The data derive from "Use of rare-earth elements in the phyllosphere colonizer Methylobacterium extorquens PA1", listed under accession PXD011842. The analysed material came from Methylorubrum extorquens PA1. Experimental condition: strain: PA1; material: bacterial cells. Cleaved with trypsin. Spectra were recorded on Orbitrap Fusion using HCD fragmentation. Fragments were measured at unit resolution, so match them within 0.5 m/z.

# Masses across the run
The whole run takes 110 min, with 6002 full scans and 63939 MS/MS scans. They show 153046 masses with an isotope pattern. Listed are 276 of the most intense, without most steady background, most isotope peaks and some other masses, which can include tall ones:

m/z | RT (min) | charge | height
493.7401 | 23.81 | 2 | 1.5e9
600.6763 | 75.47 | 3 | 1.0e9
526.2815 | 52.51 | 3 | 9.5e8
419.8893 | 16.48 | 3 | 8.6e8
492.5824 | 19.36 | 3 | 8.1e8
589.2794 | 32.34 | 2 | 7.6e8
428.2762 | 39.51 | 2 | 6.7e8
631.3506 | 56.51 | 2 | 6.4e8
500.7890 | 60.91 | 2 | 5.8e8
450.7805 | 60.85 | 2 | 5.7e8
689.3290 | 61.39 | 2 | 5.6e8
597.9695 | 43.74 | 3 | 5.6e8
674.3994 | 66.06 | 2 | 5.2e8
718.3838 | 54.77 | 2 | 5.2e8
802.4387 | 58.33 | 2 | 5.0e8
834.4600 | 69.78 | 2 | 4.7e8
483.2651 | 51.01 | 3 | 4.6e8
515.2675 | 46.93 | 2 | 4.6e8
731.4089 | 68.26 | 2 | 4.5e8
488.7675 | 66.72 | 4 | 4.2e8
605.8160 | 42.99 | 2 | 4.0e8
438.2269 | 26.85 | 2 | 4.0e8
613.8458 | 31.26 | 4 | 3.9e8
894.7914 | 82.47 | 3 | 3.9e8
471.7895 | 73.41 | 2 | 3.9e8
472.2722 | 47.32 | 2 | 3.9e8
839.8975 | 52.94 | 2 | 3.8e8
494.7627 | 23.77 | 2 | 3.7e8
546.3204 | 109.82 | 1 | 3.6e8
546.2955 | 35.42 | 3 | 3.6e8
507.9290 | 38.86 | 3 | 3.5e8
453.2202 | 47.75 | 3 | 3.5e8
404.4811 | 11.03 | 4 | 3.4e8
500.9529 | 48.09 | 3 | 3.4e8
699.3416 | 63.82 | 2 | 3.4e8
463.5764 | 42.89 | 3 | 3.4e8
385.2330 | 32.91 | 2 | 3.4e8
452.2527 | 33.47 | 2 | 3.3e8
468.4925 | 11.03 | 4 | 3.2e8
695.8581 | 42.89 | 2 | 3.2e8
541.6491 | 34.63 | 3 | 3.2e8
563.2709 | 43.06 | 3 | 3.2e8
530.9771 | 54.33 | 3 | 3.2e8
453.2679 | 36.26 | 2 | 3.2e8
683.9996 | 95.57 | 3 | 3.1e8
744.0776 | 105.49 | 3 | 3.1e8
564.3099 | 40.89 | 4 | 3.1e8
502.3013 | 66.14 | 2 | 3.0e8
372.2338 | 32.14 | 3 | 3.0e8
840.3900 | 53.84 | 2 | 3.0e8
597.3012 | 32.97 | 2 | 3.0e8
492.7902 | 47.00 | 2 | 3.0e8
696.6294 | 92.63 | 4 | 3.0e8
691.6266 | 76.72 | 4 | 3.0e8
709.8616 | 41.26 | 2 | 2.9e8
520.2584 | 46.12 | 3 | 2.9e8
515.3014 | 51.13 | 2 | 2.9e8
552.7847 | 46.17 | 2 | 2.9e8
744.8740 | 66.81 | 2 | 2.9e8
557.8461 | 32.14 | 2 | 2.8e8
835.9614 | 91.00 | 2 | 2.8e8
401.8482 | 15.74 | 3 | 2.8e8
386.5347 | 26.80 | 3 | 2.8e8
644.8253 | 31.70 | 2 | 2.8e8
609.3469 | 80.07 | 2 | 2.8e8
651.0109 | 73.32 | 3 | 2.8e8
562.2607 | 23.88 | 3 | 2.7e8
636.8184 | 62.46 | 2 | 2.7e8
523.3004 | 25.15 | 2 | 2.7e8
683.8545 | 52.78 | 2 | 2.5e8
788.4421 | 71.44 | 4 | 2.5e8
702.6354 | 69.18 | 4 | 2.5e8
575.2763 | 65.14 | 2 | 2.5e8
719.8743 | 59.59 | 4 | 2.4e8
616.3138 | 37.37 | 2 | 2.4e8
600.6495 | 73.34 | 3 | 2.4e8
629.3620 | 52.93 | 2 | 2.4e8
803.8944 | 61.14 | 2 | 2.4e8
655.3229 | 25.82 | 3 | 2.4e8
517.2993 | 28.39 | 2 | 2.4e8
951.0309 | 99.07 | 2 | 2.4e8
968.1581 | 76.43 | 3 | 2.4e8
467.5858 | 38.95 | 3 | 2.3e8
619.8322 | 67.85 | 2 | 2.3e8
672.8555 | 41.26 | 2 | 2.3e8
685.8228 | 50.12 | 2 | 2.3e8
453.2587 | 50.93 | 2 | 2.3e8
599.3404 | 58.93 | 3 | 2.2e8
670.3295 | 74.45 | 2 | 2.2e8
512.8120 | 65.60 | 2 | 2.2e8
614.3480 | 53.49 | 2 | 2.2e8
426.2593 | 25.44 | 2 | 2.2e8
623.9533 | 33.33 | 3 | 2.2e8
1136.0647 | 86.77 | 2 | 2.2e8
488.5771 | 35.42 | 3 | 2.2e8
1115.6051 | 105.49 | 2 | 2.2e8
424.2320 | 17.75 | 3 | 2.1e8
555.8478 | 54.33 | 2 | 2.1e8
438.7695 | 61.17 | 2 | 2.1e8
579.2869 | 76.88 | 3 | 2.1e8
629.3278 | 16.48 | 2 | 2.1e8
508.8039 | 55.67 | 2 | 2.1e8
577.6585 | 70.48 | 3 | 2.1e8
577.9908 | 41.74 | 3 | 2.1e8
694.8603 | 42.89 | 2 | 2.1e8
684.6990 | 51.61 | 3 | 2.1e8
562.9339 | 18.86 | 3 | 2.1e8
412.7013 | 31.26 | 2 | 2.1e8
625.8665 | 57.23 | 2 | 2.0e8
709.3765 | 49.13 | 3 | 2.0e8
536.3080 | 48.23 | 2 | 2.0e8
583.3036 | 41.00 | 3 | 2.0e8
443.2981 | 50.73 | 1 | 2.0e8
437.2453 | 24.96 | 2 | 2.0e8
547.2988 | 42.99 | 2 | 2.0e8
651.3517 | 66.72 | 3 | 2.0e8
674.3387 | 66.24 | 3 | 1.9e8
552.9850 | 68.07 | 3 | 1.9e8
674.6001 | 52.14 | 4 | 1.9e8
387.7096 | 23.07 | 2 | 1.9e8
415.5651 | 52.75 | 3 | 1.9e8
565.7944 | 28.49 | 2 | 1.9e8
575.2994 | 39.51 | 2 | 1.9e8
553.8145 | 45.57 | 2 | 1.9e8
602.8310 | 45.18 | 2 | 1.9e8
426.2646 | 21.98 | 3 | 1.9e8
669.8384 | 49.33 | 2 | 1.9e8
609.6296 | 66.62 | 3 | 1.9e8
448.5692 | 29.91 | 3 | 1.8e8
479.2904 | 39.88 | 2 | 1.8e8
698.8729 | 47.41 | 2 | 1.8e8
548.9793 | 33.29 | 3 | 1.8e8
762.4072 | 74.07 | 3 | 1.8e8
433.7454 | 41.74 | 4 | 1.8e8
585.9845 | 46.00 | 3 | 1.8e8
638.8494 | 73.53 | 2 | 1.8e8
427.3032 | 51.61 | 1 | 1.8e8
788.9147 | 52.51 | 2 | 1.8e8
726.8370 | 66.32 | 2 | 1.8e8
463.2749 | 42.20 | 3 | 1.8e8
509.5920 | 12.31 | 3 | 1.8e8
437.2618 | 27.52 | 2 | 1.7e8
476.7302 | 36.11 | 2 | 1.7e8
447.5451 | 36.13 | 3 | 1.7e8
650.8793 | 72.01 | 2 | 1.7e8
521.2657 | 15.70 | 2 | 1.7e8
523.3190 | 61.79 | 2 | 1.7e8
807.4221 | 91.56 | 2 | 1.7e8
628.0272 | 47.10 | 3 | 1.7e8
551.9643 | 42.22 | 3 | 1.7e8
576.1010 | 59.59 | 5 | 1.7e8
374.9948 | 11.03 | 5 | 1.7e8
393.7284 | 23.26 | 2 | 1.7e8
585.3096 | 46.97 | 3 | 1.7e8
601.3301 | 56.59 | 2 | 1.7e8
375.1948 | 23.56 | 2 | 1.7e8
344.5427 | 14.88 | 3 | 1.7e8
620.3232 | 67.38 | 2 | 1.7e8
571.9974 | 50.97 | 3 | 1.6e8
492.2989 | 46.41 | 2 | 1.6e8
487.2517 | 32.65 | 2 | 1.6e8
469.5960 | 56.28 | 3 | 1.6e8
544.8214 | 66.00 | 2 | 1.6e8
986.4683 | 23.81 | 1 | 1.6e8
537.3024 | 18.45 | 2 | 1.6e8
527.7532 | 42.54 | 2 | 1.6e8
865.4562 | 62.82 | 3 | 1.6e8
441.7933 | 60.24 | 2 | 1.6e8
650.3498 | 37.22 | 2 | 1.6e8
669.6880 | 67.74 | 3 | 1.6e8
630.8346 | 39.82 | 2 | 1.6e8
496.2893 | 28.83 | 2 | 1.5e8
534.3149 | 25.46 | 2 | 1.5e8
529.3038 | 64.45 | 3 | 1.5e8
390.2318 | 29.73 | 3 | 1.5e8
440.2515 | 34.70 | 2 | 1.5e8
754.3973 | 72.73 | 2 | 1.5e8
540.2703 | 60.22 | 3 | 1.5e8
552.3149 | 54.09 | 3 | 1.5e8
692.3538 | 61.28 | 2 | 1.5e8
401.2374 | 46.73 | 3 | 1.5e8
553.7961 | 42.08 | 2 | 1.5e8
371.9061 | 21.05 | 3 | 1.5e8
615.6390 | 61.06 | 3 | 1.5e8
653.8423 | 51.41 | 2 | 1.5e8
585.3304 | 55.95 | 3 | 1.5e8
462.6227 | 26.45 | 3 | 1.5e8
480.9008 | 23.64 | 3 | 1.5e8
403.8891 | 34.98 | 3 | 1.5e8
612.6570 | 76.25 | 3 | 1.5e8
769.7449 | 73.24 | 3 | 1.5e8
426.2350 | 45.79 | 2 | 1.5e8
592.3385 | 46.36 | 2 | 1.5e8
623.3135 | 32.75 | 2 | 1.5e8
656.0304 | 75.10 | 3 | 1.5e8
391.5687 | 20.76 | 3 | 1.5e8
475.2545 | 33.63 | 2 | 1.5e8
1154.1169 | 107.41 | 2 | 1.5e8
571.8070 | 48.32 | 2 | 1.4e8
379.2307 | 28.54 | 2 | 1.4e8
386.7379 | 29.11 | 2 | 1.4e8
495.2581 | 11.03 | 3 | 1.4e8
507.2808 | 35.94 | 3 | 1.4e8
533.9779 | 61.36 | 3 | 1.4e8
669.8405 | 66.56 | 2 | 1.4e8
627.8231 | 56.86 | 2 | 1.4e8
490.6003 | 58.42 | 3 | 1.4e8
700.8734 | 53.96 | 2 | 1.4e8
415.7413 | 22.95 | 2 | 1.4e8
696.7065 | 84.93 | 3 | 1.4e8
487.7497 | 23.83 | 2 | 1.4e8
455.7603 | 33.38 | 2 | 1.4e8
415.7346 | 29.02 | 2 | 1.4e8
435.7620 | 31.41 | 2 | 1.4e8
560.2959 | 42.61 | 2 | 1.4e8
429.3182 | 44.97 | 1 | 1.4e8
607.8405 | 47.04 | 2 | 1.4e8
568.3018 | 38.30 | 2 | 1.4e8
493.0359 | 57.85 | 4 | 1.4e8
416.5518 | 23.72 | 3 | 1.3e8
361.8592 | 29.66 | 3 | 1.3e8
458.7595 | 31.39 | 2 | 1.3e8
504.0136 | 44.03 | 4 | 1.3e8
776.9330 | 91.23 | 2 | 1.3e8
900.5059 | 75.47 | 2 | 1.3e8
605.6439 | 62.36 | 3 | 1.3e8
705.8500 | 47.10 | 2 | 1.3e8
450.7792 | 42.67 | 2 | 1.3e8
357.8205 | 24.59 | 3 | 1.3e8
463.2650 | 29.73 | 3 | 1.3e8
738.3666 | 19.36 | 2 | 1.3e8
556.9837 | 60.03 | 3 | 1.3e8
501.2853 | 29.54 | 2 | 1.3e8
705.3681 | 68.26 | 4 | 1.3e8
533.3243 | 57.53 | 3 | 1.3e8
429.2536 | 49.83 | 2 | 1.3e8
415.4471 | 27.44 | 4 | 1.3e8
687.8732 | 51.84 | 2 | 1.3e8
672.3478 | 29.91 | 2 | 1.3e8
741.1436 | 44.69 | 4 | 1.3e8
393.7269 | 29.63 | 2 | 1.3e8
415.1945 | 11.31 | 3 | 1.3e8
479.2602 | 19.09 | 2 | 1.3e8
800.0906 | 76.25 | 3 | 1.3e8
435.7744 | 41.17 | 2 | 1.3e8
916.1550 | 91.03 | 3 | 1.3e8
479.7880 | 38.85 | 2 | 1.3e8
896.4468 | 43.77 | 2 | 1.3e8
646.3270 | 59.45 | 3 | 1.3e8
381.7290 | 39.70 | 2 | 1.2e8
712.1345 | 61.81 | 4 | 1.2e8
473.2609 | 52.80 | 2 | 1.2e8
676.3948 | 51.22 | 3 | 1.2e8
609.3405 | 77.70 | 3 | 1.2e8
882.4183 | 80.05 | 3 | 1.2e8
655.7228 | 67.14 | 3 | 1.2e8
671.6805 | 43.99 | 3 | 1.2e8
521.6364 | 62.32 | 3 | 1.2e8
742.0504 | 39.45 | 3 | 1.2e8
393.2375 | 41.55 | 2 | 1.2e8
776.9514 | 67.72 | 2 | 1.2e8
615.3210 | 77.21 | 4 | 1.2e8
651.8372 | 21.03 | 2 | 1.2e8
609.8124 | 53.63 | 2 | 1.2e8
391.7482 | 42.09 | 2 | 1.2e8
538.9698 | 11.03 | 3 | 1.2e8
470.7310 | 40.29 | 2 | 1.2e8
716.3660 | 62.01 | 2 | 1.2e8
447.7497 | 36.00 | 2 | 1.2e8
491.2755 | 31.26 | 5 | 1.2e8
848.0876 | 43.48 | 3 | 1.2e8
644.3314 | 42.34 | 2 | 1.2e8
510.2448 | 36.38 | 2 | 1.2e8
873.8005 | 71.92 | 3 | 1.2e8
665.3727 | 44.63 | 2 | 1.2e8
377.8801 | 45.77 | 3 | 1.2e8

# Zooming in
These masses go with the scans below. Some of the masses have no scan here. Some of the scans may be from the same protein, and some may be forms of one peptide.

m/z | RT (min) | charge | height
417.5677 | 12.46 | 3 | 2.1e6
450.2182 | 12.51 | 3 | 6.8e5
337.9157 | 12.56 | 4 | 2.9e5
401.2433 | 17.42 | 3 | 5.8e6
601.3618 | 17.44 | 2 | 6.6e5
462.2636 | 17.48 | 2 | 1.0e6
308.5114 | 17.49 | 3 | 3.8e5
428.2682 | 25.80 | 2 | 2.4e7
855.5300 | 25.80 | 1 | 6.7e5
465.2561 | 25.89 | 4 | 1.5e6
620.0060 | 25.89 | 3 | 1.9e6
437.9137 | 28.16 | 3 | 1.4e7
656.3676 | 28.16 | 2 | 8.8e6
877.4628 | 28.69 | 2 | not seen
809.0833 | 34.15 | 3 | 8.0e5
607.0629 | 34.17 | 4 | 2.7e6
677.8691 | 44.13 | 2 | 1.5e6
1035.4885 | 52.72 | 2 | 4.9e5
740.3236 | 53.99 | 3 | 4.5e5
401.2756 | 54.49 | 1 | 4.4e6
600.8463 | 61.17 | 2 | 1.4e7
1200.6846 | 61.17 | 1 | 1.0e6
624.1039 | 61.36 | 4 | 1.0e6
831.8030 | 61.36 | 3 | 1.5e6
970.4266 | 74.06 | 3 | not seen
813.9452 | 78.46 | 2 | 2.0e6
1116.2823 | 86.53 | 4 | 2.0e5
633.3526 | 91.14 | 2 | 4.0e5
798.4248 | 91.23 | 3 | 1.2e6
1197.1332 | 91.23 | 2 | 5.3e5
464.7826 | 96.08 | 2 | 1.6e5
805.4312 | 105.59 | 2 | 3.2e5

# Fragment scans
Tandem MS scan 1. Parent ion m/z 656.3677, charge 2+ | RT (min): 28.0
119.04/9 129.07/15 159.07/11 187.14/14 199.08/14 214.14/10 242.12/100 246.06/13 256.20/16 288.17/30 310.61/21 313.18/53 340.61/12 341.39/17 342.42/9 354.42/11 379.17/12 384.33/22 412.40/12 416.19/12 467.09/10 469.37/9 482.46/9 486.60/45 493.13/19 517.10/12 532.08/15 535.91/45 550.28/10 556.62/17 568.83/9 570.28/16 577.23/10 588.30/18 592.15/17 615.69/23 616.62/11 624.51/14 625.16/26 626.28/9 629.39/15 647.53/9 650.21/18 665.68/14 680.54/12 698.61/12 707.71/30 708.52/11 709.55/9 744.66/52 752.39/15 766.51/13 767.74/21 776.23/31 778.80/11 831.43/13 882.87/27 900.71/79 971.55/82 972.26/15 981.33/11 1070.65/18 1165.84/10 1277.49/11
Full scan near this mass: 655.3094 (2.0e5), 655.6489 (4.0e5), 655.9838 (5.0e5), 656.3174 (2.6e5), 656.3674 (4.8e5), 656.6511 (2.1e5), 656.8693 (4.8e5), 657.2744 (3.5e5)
Fragment annotation:
629.39 y6
744.66 y7 +D
900.71 y9 +GV
971.55 y10 +A
486.60 y10(2+)
1070.65 y11 +V
535.91 y11(2+)
129.07 b2 +GA
242.12 b3 +L
341.39 b4 +V
412.40 b5 +A
469.37 b6 +G
482.46 y5-H2O
214.14 a3
313.18 a4
384.33 a5
1165.84 b13 or y12-H2O
647.53 parent-H2O(2+)
Best candidate: GALVAGVDEKGPAK [0.99]
Protein: Probable periplasmic serine endoprotease DegP-like (KEC54_14970, A0AAX3W8X0, Methylorubrum extorquens)

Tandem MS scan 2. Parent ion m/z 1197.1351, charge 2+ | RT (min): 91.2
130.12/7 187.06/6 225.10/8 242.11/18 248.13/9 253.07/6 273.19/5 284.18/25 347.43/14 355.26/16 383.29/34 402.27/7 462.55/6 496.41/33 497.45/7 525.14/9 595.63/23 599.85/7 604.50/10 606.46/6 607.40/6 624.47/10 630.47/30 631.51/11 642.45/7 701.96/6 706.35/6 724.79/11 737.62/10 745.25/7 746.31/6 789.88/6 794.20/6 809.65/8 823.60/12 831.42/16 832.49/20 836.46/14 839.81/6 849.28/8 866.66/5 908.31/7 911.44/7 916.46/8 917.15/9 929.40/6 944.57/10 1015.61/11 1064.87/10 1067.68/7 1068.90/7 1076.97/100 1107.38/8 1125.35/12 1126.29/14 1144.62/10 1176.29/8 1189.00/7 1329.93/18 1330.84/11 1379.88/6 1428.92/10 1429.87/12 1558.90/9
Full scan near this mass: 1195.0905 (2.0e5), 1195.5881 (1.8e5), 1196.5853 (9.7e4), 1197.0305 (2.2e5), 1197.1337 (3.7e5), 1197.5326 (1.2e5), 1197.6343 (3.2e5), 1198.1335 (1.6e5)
Fragment annotation:
248.13 y2 +TK
347.43 y3 +V
462.55 y4 +D
630.47 y6 +PA
831.42 y8 +SN
944.57 y9 +I
1015.61 y10 +A
1144.62 y11 +E
1329.93 y13 +GQ
1428.92 y14 +V
1076.97 y21(2+)
242.11 b2 +IQ
525.14 b5 +PGE
624.47 b6 +V
737.62 b7 +I
836.46 b8 +V
1064.87 b10 +EV
130.12 y1-NH3
1067.68 y21-H2O(2+)
225.10 b2-NH3
606.46 b6-H2O
631.51 y6 13C
1330.84 y13 13C
Best candidate: IQPGEVIVEVGQEAISNPADVTK [0.99]
Protein: Probable periplasmic serine endoprotease DegP-like (KEC54_14970, A0AAX3W8X0, Methylorubrum extorquens)

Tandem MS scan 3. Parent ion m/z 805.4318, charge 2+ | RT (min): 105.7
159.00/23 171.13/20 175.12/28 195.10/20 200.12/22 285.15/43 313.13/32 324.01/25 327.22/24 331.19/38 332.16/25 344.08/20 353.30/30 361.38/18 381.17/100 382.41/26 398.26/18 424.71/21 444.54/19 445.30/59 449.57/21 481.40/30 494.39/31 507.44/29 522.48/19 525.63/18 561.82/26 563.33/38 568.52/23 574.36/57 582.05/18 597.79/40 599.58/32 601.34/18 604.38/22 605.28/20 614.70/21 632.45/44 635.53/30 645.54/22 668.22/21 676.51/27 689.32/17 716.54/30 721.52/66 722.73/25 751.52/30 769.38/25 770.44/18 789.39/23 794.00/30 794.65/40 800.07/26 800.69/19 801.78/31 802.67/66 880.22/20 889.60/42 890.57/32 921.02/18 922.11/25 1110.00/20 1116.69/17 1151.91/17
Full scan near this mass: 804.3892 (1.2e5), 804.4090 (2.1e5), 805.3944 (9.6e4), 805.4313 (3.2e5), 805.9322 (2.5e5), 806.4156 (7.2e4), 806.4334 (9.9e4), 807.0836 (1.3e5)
Fragment annotation:
175.12 y1 +R
632.45 y5
802.67 y7 +GL
889.60 y8 +S
445.30 y8(2+)
1116.69 y10 +NL
381.17 b4
494.39 b5 +L
721.52 b7 +NL
353.30 a4
Best candidate: [Gln->pyro-Glu]-QVLGLNLSGLNDEVR [0.99]
Protein: Probable periplasmic serine endoprotease DegP-like (KEC54_14970, A0AAX3W8X0, Methylorubrum extorquens)

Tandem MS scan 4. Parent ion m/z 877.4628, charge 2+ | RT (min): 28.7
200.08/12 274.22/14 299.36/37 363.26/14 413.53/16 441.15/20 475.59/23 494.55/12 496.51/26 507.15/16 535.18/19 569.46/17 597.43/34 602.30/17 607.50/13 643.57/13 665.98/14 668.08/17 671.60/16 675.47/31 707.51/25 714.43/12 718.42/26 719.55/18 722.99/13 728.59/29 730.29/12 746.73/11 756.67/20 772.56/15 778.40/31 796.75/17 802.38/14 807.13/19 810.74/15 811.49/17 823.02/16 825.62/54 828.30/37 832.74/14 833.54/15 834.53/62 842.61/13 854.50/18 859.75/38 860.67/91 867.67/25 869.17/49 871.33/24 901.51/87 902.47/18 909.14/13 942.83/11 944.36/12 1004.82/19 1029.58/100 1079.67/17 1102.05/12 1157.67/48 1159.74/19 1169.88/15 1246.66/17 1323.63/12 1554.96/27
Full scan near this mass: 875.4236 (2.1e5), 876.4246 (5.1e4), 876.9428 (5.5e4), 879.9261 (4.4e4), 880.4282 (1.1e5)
Fragment annotation:
675.47 y6
901.51 y8 +PE
1029.58 y9 +Q
1157.67 y10 +K
728.59 y13(2+) +ANL
1554.96 y14 +V
778.40 y14(2+)
200.08 b2 +AQ
299.36 b3 +V
597.43 b6 +ANL
1079.67 b10
707.51 b7-H2O
569.46 a6
902.47 y8 13C
Best candidate: AQVANLKQPEAESVNR [0.90]
Protein: Probable periplasmic serine endoprotease DegP-like (KEC54_14970, A0AAX3W8X0, Methylorubrum extorquens)

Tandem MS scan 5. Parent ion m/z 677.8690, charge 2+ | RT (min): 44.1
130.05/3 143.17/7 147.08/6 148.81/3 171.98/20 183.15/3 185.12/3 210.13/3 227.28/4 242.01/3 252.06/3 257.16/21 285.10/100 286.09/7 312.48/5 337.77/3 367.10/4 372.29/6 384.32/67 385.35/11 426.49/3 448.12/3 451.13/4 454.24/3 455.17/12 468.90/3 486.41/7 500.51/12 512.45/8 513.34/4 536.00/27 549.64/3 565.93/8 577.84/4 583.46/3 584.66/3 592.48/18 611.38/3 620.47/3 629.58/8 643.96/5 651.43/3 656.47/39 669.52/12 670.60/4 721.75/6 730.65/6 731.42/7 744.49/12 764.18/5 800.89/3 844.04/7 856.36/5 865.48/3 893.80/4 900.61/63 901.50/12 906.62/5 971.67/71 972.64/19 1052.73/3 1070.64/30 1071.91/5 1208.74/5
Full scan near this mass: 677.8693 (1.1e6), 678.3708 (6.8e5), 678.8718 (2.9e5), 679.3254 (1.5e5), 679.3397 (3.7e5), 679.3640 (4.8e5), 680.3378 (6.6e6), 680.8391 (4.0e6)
Relative to scan 1, this peptide measures about 43.00 Da heavier. The peaks in common include scan 1's y6, y7, y9, y10, y10(2+), y11 and y11(2+). Shifted by that mass: that scan's b2 to 171.98, b3 to 285.10, b4 to 384.32, b5 to 455.17, b6 to 512.45.
Fragment annotation:
147.08 y1 +K
372.29 y4 +GPA
500.51 y5 +K
629.58 y6 +E
744.49 y7 +D
900.61 y9 +GV
971.67 y10 +A
486.41 y10(2+)
1070.64 y11 +V
536.00 y11(2+)
592.48 y12(2+) +L
171.98 b2 +[Carbamyl]-GA
285.10 b3 +L
384.32 b4 +V
455.17 b5 +A
512.45 b6 +G
1208.74 b13
1052.73 y11-H2O
257.16 a3
385.35 b4 13C
901.50 y9 13C
972.64 y10 13C
Best candidate: [Carbamyl]-GALVAGVDEKGPAK [0.80]
Protein: Probable periplasmic serine endoprotease DegP-like (KEC54_14970, A0AAX3W8X0, Methylorubrum extorquens), if the peptide is right

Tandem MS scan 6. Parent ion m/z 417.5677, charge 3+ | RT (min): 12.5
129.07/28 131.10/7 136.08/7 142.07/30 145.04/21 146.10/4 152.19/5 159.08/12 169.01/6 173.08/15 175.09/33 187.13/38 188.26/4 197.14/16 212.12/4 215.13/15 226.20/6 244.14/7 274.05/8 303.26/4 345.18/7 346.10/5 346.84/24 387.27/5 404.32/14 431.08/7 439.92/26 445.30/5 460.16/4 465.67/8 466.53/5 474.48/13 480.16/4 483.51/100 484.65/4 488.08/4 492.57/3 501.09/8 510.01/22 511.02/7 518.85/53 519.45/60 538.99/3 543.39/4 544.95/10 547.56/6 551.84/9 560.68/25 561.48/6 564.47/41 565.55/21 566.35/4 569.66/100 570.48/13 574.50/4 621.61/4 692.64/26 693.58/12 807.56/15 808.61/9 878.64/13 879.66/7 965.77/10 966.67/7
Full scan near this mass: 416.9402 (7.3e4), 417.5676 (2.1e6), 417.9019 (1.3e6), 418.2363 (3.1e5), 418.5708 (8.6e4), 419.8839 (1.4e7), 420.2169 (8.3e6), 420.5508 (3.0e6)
Fragment annotation:
175.09 y1 +R
303.26 y2 +K
564.47 y4 +FN
692.64 y5 +K
346.84 y5(2+)
807.56 y6 +D
404.32 y6(2+)
878.64 y7 +A
439.92 y7(2+)
965.77 y8 +S
483.51 y8(2+)
518.85 y9(2+) +A
569.66 y10(2+) +T
215.13 b2 +IT
538.99 b10(2+)
510.01 y9-H2O(2+)
197.14 b2-H2O
187.13 a2
693.58 y5 13C
808.61 y6 13C
879.66 y7 13C
966.67 y8 13C
Best candidate: ITASADKFNKR [0.99]
Protein: Glycogen debranching enzyme (glgX, A0A1S1P9I3, Methylorubrum extorquens)

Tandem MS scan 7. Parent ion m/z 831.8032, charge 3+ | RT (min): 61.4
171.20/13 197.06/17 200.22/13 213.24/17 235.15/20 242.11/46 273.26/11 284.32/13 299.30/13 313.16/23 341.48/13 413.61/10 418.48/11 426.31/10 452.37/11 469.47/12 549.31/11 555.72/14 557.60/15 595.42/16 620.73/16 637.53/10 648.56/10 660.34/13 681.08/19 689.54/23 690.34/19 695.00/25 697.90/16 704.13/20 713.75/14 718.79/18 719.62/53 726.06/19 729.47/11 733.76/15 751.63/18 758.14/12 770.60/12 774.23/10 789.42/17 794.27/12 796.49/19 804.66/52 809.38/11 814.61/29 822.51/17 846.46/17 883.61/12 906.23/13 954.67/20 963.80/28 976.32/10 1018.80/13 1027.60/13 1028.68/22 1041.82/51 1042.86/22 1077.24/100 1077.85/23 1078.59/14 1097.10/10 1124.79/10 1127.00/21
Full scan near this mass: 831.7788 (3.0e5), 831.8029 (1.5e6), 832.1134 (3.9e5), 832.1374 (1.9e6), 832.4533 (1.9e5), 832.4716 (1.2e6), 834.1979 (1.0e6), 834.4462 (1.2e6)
Compared with scan 1, this peptide measures about 1181.67 Da heavier. The peaks in common include scan 1's b3 and b6. Shifted by that mass, divided by the ion's charge: scan 1's y10(2+) to 1077.24 (y22(2+) here), y11(2+) to 1127.00 (y23(2+) here).
Fragment annotation:
729.47 y7
1028.68 y10 +GLE
906.23 y18(2+)
963.80 y19(2+) +D
1041.82 y21(2+) +GV
695.00 y21(3+)
1077.24 y22(2+) +A
1127.00 y23(2+) +V
751.63 y23(3+)
242.11 b3 +GAL
469.47 b6 +VAG
697.90 b15(2+)
733.76 b16(2+) +A
1018.80 b22(2+)
1124.79 b24(2+) +VI
Best candidate: GALVAGVDEKGPAKTAGLEVGDVIVK [0.90]
Protein: Probable periplasmic serine endoprotease DegP-like (KEC54_14970, A0AAX3W8X0, Methylorubrum extorquens)

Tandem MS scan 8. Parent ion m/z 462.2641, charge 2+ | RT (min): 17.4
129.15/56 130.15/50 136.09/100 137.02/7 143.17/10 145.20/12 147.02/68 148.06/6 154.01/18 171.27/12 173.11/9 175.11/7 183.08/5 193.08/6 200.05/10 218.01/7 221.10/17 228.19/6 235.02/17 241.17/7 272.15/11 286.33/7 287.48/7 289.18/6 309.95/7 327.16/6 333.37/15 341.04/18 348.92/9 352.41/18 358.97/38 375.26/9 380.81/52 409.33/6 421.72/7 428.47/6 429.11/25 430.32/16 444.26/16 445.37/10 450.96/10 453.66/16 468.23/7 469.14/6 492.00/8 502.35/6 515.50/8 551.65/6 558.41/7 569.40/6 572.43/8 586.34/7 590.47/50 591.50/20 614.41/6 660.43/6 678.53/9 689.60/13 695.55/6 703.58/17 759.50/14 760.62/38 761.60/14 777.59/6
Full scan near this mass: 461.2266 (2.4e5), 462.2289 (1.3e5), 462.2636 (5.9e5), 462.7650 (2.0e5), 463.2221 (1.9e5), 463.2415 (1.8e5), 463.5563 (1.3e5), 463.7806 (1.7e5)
Fragment annotation:
333.37 y3 +SVK
590.47 y5 +KE
703.58 y6 +I
352.41 y6(2+)
760.62 y7 +G
380.81 y7(2+)
221.10 b2 +YG
678.53 b6
777.59 b7 +V
129.15 y1-H2O
572.43 y5-H2O
660.43 b6-H2O
759.50 b7-H2O
453.66 parent-H2O(2+)
761.60 y7 13C
Best candidate: YGIKESVK [0.99]
Protein: Probable periplasmic serine endoprotease DegP-like (KEC54_14970, A0AAX3W8X0, Methylorubrum extorquens)

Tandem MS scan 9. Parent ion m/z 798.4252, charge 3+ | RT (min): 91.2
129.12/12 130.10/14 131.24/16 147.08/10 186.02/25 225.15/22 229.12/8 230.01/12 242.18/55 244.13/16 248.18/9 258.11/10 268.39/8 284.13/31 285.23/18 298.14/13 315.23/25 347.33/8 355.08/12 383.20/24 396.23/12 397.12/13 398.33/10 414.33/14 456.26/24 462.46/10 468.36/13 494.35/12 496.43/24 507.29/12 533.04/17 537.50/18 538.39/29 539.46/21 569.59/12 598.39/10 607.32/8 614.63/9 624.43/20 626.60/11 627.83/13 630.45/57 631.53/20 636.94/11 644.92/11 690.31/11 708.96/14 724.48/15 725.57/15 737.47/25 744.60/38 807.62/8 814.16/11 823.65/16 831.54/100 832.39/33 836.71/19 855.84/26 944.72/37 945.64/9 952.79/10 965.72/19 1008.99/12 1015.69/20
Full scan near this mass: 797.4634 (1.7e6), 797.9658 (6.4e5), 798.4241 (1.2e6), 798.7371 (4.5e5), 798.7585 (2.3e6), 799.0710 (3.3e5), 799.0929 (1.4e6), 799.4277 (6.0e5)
Same neutral mass as scan 2, at another charge and at about the same time. The peaks in common include that scan's b8, y2, y3, y4, y6, y8, y9 and y10.
Fragment annotation:
147.08 y1 +K
248.18 y2 +T
347.33 y3 +V
462.46 y4 +D
630.45 y6 +PA
744.60 y7 +N
831.54 y8 +S
944.72 y9 +I
1015.69 y10 +A
636.94 y12(2+) +QE
242.18 b2 +IQ
396.23 b4 +PG
624.43 b6 +EV
737.47 b7 +I
836.71 b8 +V
965.72 b9 +E
690.31 b13(2+)
507.29 b5-H2O
631.53 y6 13C
832.39 y8 13C
945.64 y9 13C
Best candidate: IQPGEVIVEVGQEAISNPADVTK [0.99]
Protein: Probable periplasmic serine endoprotease DegP-like (KEC54_14970, A0AAX3W8X0, Methylorubrum extorquens)

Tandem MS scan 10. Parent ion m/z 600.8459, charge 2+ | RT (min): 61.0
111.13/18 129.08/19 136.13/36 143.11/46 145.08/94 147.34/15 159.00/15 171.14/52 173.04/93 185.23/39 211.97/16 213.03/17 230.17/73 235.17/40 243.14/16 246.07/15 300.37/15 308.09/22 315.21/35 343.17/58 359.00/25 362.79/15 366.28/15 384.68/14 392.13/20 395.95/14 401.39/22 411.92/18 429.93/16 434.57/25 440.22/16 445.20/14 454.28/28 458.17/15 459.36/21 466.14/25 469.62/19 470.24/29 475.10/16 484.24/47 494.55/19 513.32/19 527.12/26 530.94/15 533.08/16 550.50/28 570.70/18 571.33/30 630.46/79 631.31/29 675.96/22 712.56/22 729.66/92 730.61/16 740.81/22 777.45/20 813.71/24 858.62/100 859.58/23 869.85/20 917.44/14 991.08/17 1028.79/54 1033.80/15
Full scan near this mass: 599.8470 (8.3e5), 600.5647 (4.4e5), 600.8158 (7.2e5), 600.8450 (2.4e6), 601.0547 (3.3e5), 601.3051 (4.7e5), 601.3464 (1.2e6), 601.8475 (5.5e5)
Fragment annotation:
147.34 y1 +K
246.07 y2 +V
458.17 y4 +VI
630.46 y6 +GD
729.66 y7 +V
858.62 y8 +E
429.93 y8(2+)
1028.79 y10 +GL
550.50 y11(2+) +A
173.04 b2 +TA
230.17 b3 +G
343.17 b4 +L
571.33 b6 +EV
129.08 y1-H2O
454.28 b5-H2O
145.08 a2
631.31 y6 13C
730.61 y7 13C
859.58 y8 13C
Best candidate: TAGLEVGDVIVK [0.99]
Protein: Probable periplasmic serine endoprotease DegP-like (KEC54_14970, A0AAX3W8X0, Methylorubrum extorquens)

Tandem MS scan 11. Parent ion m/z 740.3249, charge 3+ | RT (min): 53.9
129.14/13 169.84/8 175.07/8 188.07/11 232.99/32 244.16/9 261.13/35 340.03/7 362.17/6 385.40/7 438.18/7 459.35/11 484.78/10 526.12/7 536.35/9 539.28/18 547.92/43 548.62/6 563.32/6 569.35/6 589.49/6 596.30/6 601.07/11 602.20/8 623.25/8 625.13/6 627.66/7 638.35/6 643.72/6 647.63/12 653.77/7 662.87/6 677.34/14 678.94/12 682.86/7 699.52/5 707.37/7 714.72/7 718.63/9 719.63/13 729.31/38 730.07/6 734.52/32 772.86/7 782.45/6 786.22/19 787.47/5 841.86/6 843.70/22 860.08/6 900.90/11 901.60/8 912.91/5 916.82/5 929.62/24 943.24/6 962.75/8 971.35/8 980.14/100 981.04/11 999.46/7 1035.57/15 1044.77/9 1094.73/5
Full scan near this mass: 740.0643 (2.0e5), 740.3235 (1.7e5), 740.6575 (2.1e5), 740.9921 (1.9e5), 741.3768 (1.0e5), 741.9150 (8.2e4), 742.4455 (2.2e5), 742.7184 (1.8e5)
Fragment annotation:
175.07 y1 +R
536.35 y4 +PYT
547.92 y9(2+)
678.94 y11(2+) +FD
729.31 y12(2+) +T
786.22 y13(2+) +L
843.70 y14(2+) +D
900.90 y15(2+) +D
601.07 y15(3+)
929.62 y16(2+) +G
980.14 y17(2+) +T
1044.77 y18(2+) +E
261.13 b2 +ME
362.17 b3 +T
563.32 b10(2+)
677.34 y6-NH3
1035.57 y18-H2O(2+)
232.99 a2
734.52 parent-H2O(3+)
Best candidate: METGDDLTFDERDSAPYTR [0.99]
Protein: Glycogen debranching enzyme (glgX, A0A1S1P9I3, Methylorubrum extorquens)

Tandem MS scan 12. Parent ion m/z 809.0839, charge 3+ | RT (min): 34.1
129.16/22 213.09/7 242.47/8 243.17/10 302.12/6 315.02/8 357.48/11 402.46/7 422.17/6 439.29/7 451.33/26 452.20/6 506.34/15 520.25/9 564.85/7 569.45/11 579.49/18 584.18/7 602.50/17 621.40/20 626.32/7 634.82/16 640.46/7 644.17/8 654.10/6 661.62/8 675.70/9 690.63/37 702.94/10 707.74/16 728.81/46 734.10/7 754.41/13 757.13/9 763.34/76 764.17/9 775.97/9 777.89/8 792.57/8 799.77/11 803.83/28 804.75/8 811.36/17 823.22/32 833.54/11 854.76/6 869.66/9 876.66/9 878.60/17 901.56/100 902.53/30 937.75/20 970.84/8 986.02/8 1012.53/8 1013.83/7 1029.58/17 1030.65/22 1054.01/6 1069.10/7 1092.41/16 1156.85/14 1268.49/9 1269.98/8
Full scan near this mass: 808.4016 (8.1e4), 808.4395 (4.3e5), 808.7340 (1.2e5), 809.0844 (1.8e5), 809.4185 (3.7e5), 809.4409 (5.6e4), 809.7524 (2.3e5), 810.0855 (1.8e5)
Compared with scan 4, this peptide measures about 671.32 Da heavier. The peaks in common include that scan's y8 and y9. Moved by the same mass: that scan's b6 to 1268.49 (b12 here).
Fragment annotation:
901.56 y8
451.33 y8(2+)
1029.58 y9 +Q
777.89 y14(2+)
1092.41 y20(2+)
1156.85 y21(2+) +E
243.17 b2 +LE
1268.49 b12
634.82 b12(2+)
763.34 b14(2+) +KQ
811.36 b15(2+) +P
1069.10 b20(2+)
1012.53 y9-NH3
569.45 b11-H2O(2+)
579.49 y10(2+) or y16-H2O(3+)
728.81 y13(2+) or y20(3+)
902.53 y8 13C
Best candidate: LEDGEKAQVANLKQPEAESVNR [0.90]
Protein: Probable periplasmic serine endoprotease DegP-like (KEC54_14970, A0AAX3W8X0, Methylorubrum extorquens)

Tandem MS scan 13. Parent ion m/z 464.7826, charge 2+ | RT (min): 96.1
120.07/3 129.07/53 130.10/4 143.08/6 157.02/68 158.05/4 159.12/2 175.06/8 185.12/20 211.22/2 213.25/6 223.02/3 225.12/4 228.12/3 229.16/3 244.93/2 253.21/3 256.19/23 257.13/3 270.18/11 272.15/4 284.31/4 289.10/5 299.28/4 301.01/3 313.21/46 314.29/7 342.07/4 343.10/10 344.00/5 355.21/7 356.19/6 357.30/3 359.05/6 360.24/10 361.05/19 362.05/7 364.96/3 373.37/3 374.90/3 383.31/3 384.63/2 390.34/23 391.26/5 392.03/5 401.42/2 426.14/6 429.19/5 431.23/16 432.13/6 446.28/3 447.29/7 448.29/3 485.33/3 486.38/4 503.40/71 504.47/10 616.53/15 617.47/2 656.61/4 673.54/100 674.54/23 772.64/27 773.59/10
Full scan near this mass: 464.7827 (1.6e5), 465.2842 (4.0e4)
Fragment annotation:
175.06 y2 +GV
616.53 y6
673.54 y7 +G
185.12 b2 +IA
256.19 b3 +A
313.21 b4 +G
270.18 y3-H2O
228.12 a3
157.02 a2 or y2-H2O
617.47 y6 13C
674.54 y7 13C
Best candidate: IAAGRTALGV [0.45] or RIARAWR [0.25]
More than one sequence is compatible with the scan.
Protein: Acyl-CoA/acyl-ACP dehydrogenase (KEC54_06660, A0AAX3WKY4, Methylorubrum extorquens), if the peptide is right

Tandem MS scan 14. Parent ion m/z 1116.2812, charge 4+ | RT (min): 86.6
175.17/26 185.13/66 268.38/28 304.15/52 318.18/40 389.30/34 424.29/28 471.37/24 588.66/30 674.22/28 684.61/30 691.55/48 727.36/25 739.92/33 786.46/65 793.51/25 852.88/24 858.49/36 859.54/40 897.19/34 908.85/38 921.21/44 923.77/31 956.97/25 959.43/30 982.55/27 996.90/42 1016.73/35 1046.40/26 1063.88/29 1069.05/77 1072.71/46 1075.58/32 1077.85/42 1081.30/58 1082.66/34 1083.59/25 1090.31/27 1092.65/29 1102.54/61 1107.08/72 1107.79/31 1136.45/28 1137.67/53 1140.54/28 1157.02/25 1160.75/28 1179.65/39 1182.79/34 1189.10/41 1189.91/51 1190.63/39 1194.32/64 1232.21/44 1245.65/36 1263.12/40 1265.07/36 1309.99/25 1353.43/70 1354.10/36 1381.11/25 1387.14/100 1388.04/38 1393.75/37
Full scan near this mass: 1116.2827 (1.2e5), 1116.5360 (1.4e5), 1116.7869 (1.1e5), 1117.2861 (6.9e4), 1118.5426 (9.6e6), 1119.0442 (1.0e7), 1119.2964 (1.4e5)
Fragment annotation: -
Best candidate: unidentified

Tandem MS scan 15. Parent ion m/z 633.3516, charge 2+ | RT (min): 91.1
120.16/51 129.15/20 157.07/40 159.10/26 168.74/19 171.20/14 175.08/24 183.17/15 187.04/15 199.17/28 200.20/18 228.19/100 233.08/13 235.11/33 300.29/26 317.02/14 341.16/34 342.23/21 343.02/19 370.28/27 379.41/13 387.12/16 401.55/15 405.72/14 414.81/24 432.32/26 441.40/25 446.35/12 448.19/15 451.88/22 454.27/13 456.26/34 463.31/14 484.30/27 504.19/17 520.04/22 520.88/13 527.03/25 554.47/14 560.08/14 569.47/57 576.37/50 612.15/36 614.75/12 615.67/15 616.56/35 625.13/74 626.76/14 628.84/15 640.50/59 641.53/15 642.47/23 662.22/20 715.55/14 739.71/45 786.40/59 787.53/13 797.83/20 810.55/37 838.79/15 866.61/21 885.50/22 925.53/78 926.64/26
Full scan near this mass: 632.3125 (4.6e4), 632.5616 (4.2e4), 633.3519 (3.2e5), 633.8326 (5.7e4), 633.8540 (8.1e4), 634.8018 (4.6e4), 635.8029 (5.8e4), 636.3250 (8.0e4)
Fragment annotation: -
Best candidate: not identified

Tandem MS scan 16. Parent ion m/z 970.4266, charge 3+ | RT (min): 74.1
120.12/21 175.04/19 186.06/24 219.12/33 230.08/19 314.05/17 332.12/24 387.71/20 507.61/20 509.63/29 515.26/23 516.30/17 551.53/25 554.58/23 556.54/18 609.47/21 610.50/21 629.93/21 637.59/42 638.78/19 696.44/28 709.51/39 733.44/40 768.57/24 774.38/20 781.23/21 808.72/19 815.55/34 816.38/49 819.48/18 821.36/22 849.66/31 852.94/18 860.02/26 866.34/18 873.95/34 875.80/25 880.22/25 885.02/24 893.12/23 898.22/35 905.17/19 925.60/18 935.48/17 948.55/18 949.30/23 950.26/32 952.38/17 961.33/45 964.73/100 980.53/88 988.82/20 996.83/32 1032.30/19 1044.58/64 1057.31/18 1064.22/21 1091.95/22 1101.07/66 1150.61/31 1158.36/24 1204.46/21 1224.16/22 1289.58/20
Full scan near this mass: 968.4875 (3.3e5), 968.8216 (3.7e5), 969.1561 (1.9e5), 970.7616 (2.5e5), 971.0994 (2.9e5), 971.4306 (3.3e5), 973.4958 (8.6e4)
Fragment annotation:
175.04 y1 +R
637.59 y5
774.38 y6 +H
387.71 y6(2+)
1032.30 y8 +EE
696.44 y11(2+) +DED
980.53 y16(2+)
1044.58 y17(2+) +K
1101.07 y18(2+) +L
1150.61 y19(2+) +V
1224.16 y20(2+) +F
816.38 y20(3+)
1289.58 y21(2+) +M
898.22 y22(3+) +L
219.12 b2 +SM
332.12 b3 +L
709.51 b6 +MFV
964.73 parent-H2O(3+)
120.12 Imm-F
638.78 y5 13C
Best candidate: SMLMFVLKPVENEDEDEEHSDMER [0.99]
Protein: Glycogen debranching enzyme (glgX, A0A1S1P9I3, Methylorubrum extorquens)

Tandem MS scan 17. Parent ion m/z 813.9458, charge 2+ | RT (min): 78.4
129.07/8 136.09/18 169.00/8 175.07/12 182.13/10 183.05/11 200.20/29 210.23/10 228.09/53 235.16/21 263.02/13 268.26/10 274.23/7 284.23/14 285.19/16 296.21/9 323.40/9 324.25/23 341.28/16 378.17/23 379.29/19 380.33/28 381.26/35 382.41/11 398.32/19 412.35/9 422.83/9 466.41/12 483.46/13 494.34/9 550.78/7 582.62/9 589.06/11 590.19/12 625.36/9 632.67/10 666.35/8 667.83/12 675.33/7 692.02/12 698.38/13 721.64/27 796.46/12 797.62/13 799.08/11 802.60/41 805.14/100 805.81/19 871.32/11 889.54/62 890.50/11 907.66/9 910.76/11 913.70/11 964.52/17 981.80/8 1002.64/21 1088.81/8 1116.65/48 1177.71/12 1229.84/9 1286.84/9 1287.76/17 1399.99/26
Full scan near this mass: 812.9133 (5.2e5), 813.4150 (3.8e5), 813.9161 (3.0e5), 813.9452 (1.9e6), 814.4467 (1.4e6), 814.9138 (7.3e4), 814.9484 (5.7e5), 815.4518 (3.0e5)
Compared with scan 3, the neutral mass is about 17.03 Da heavier. The peaks in common include that scan's y1, y7, y8 and y10. Shifted by that mass: scan 3's b4 to 398.32.
Fragment annotation:
175.07 y1 +R
274.23 y2 +V
802.60 y7
889.54 y8 +S
1002.64 y9 +L
1116.65 y10 +N
1229.84 y11 +L
1286.84 y12 +G
228.09 b2 +QV
341.28 b3 +L
398.32 b4 +G
625.36 b6 +LN
210.23 b2-H2O
324.25 b3-NH3
380.33 b4-H2O
381.26 b4-NH3
494.34 b5-NH3
200.20 a2
483.46 a5
797.62 a8
805.14 parent-H2O(2+)
382.41 b4-NH3 13C
890.50 y8 13C
Best candidate: QVLGLNLSGLNDEVR [0.99]
Protein: Probable periplasmic serine endoprotease DegP-like (KEC54_14970, A0AAX3W8X0, Methylorubrum extorquens)

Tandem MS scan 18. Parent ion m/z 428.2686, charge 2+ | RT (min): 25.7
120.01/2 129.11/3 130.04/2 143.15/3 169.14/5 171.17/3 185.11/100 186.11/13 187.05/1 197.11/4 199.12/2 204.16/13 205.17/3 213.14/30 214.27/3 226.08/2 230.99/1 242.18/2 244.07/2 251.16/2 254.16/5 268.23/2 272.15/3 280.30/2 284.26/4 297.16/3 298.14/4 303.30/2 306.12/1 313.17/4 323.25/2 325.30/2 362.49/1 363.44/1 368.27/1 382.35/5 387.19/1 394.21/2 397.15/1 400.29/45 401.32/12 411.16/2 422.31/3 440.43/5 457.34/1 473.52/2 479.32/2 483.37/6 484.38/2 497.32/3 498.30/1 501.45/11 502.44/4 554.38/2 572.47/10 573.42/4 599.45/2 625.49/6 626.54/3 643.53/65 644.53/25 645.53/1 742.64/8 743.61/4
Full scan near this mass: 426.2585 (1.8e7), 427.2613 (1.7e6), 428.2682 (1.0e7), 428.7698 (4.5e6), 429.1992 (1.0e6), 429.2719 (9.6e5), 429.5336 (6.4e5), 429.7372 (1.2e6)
Fragment annotation:
204.16 y2 +GK
400.29 y4 +PV
501.45 y5 +T
572.47 y6 +A
643.53 y7 +A
742.64 y8 +V
213.14 b2 +IV
284.26 b3 +A
129.11 y1-H2O
382.35 y4-H2O
483.37 y5-H2O
625.49 y7-H2O
185.11 a2
401.32 y4 13C
502.44 y5 13C
573.42 y6 13C
644.53 y7 13C
743.61 y8 13C
Best candidate: IVAATPVGK [0.99]
Protein: Probable periplasmic serine endoprotease DegP-like (KEC54_14970, A0AAX3W8X0, Methylorubrum extorquens)

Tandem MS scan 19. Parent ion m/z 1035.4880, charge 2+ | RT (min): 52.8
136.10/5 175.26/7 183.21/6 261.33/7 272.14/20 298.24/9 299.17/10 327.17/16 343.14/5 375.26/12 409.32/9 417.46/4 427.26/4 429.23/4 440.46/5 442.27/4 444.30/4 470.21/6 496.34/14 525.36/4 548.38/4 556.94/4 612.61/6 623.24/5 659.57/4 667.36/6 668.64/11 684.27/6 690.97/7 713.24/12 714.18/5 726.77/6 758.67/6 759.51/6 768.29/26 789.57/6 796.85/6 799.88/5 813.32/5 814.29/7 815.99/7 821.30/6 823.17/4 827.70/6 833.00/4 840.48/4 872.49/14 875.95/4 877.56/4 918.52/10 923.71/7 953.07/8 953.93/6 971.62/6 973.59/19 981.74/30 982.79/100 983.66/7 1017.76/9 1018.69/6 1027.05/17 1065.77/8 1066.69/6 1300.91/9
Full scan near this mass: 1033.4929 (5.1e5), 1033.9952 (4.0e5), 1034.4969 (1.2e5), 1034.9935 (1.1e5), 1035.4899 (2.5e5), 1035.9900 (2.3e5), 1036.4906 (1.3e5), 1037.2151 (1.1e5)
Fragment annotation:
175.26 y1 +R
272.14 y2 +P
409.32 y3 +H
496.34 y4 +S
971.62 y8
1300.91 y12
815.99 y15(2+) +NDT
872.49 y16(2+) +I
327.17 b2 +YY
440.46 b3 +I
299.17 a2
Best candidate: YYINDTGTGNTFNLSHPR [0.99]
Protein: Glycogen debranching enzyme (glgX, A0A1S1P9I3, Methylorubrum extorquens)

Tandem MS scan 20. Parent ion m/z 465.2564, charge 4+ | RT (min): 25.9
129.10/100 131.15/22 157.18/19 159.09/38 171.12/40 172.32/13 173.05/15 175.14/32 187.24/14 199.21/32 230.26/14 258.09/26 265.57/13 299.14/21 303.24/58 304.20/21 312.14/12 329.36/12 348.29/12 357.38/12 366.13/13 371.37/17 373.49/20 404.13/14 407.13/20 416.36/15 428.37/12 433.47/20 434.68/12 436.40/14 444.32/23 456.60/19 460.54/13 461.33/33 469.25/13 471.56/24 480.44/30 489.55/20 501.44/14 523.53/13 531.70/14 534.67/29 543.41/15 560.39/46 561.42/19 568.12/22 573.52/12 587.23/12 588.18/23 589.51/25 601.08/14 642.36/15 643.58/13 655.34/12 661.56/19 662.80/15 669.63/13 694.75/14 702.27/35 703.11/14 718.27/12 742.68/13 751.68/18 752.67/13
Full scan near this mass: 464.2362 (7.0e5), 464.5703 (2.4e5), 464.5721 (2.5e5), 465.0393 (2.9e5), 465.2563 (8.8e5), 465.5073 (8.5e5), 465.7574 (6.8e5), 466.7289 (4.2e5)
Fragment annotation:
175.14 y1 +R
303.24 y2 +K
560.39 y5 +AAD
661.56 y6 +T
480.44 y9(2+) +PNS
587.23 y11(2+) +VD
702.27 y13(2+) +TK
751.68 y14(2+) +V
159.09 b2 +TG
258.09 b3 +V
357.38 b4 +V
157.18 y1-H2O
131.15 a2
230.26 a3
561.42 y5 13C
Best candidate: TGVVVTKVDPNSTAADKR [0.99]
Protein: Probable periplasmic serine endoprotease DegP-like (KEC54_14970, A0AAX3W8X0, Methylorubrum extorquens)

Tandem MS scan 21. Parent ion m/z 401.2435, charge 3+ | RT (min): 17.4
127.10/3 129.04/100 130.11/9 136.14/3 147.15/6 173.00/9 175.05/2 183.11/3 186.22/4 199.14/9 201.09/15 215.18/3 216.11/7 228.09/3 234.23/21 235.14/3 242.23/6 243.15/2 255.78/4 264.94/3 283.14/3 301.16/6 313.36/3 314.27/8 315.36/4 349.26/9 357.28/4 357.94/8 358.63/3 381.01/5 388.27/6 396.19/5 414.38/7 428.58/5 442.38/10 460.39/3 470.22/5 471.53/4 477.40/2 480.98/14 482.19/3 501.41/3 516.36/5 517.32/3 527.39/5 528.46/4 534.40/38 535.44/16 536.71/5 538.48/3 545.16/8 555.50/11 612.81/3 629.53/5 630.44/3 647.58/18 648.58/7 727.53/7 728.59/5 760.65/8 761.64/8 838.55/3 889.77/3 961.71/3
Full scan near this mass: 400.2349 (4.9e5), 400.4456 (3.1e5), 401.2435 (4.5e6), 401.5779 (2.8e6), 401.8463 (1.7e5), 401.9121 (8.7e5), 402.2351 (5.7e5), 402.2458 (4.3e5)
Fragment annotation:
147.15 y1 +K
234.23 y2 +S
349.26 y3 +D
477.40 y4 +K
534.40 y5 +G
647.58 y6 +I
760.65 y7 +I
381.01 y7(2+)
480.98 y9(2+) +AE
545.16 y10(2+) +K
242.23 b2 +LK
313.36 b3 +A
442.38 b4 +E
555.50 b5 +I
129.04 y1-H2O
535.44 y5 13C
648.58 y6 13C
Best candidate: LKAEIIGKDSK [0.99]
Protein: Probable periplasmic serine endoprotease DegP-like (KEC54_14970, A0AAX3W8X0, Methylorubrum extorquens)

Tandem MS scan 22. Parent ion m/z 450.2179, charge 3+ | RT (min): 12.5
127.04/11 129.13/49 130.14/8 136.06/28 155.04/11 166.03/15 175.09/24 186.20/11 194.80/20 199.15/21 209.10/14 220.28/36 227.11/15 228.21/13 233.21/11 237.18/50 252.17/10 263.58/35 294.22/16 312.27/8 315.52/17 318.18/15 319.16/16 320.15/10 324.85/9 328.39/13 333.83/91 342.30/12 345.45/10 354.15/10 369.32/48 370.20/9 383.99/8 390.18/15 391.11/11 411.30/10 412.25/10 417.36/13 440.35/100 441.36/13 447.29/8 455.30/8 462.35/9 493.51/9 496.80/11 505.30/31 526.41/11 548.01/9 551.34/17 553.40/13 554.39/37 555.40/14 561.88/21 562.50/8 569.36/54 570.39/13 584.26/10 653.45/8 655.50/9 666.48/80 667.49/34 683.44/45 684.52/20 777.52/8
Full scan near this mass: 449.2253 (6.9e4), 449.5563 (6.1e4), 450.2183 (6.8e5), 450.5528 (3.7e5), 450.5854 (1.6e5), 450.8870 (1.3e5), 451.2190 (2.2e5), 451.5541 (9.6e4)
Fragment annotation:
175.09 y1 +R
312.27 y2 +H
369.32 y3 +G
440.35 y4 +A
569.36 y5 +E
666.48 y6 +P
333.83 y6(2+)
237.18 b2 +VH
294.22 b3 +G
554.39 b5 +PY
683.44 b6 +E
342.30 b6(2+)
455.30 b8(2+) +PE
551.34 y5-H2O
526.41 a5
136.06 Imm-Y
370.20 y3 13C
441.36 y4 13C
555.40 b5 13C
570.39 y5 13C
667.49 y6 13C
684.52 b6 13C
Best candidate: VHGPYEPEAGHR [0.99]
Protein: Glycogen debranching enzyme (glgX, A0A1S1P9I3, Methylorubrum extorquens)

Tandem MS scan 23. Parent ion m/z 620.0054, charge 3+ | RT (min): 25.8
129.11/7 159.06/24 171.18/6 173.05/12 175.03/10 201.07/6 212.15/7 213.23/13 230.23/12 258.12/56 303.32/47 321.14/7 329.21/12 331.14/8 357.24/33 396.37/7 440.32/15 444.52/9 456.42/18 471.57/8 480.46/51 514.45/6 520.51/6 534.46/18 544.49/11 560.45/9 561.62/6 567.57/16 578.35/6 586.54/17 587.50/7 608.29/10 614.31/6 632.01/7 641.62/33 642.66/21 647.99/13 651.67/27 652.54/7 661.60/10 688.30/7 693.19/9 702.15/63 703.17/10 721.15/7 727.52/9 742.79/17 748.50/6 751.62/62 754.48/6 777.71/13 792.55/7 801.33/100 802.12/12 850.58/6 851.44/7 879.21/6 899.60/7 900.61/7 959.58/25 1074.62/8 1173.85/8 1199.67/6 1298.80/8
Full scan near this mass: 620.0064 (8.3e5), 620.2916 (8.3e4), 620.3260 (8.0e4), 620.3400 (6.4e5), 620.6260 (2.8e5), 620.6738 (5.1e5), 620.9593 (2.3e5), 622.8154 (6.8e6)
Same neutral mass as scan 20, at another charge and at about the same time. Shared peaks include scan 20's b4, y1, y2, y5, y6, y9(2+), y13(2+) and y14(2+).
Fragment annotation:
175.03 y1 +R
303.32 y2 +K
560.45 y5 +AAD
661.60 y6 +T
331.14 y6(2+)
748.50 y7 +S
959.58 y9 +PN
480.46 y9(2+)
1074.62 y10 +D
1173.85 y11 +V
651.67 y12(2+) +K
702.15 y13(2+) +T
751.62 y14(2+) +V
801.33 y15(2+) +V
534.46 y15(3+)
850.58 y16(2+) +V
567.57 y16(3+)
879.21 y17(2+) +G
586.54 y17(3+)
159.06 b2 +TG
258.12 b3 +V
357.24 b4 +V
456.42 b5 +V
899.60 b9
1298.80 b13
721.15 b15(2+) +AA
578.35 y11-H2O(2+)
693.19 y13-H2O(2+)
230.23 a3
329.21 a4
742.79 y14-H2O(2+) or y14-NH3(2+)
614.31 parent-H2O(3+)
Best candidate: TGVVVTKVDPNSTAADKR [0.99]
Protein: Probable periplasmic serine endoprotease DegP-like (KEC54_14970, A0AAX3W8X0, Methylorubrum extorquens)

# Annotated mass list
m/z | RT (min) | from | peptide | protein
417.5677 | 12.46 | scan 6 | ITASADKFNKR | glgX
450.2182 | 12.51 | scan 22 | VHGPYEPEAGHR | glgX
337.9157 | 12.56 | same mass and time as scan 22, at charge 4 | VHGPYEPEAGHR | glgX
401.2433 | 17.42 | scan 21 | LKAEIIGKDSK | Probable periplasmic serine endoprotease DegP-like (A0AAX3W8X0)
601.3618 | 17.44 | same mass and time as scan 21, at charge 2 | LKAEIIGKDSK | Probable periplasmic serine endoprotease DegP-like (A0AAX3W8X0)
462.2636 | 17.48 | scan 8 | YGIKESVK | Probable periplasmic serine endoprotease DegP-like (A0AAX3W8X0)
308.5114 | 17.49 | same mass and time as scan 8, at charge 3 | YGIKESVK | Probable periplasmic serine endoprotease DegP-like (A0AAX3W8X0)
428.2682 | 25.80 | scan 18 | IVAATPVGK | Probable periplasmic serine endoprotease DegP-like (A0AAX3W8X0)
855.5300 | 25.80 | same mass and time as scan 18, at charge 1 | IVAATPVGK | Probable periplasmic serine endoprotease DegP-like (A0AAX3W8X0)
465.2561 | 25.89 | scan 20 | TGVVVTKVDPNSTAADKR | Probable periplasmic serine endoprotease DegP-like (A0AAX3W8X0)
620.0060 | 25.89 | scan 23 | TGVVVTKVDPNSTAADKR | Probable periplasmic serine endoprotease DegP-like (A0AAX3W8X0)
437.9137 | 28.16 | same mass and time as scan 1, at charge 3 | GALVAGVDEKGPAK | Probable periplasmic serine endoprotease DegP-like (A0AAX3W8X0)
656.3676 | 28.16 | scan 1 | GALVAGVDEKGPAK | Probable periplasmic serine endoprotease DegP-like (A0AAX3W8X0)
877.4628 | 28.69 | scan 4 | AQVANLKQPEAESVNR | Probable periplasmic serine endoprotease DegP-like (A0AAX3W8X0)
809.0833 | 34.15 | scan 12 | LEDGEKAQVANLKQPEAESVNR | Probable periplasmic serine endoprotease DegP-like (A0AAX3W8X0)
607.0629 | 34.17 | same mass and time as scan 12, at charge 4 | LEDGEKAQVANLKQPEAESVNR | Probable periplasmic serine endoprotease DegP-like (A0AAX3W8X0)
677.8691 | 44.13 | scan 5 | [Carbamyl]-GALVAGVDEKGPAK (uncertain) | Probable periplasmic serine endoprotease DegP-like (A0AAX3W8X0), if the peptide is right
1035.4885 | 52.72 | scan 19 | YYINDTGTGNTFNLSHPR | glgX
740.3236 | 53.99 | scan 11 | METGDDLTFDERDSAPYTR | glgX
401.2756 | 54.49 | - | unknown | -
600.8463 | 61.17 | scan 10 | TAGLEVGDVIVK | Probable periplasmic serine endoprotease DegP-like (A0AAX3W8X0)
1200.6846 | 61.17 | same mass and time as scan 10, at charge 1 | TAGLEVGDVIVK | Probable periplasmic serine endoprotease DegP-like (A0AAX3W8X0)
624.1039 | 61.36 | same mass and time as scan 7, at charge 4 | GALVAGVDEKGPAKTAGLEVGDVIVK | Probable periplasmic serine endoprotease DegP-like (A0AAX3W8X0)
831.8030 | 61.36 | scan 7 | GALVAGVDEKGPAKTAGLEVGDVIVK | Probable periplasmic serine endoprotease DegP-like (A0AAX3W8X0)
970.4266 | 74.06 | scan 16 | SMLMFVLKPVENEDEDEEHSDMER | glgX
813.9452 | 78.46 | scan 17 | QVLGLNLSGLNDEVR | Probable periplasmic serine endoprotease DegP-like (A0AAX3W8X0)
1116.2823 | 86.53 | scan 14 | unknown | -
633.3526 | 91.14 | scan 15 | unknown | -
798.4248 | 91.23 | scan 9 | IQPGEVIVEVGQEAISNPADVTK | Probable periplasmic serine endoprotease DegP-like (A0AAX3W8X0)
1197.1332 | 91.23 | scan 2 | IQPGEVIVEVGQEAISNPADVTK | Probable periplasmic serine endoprotease DegP-like (A0AAX3W8X0)
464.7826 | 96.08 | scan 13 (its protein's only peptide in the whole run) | IAAGRTALGV (only a guess) | Acyl-CoA/acyl-ACP dehydrogenase (A0AAX3WKY4), if the peptide is right (rests on one peptide)
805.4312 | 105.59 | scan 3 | [Gln->pyro-Glu]-QVLGLNLSGLNDEVR | Probable periplasmic serine endoprotease DegP-like (A0AAX3W8X0)

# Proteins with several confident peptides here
- Scans 1, 2, 3, 4, 7, 8, 9, 10, 12, 17, 18, 20, 21 and 23: 11 peptides of Probable periplasmic serine endoprotease DegP-like (KEC54_14970, A0AAX3W8X0, Methylorubrum extorquens). These scans cover residues 156-166, 322-347, 362-370, 392-428 and 431-479 of its 511 residues. Scan 5 may belong here too.
- Scans 6, 11, 16, 19 and 22: 5 peptides of Glycogen debranching enzyme (glgX, A0A1S1P9I3, Methylorubrum extorquens). These scans cover residues 91-102, 132-150, 320-337, 444-454 and 710-733 of its 758 residues.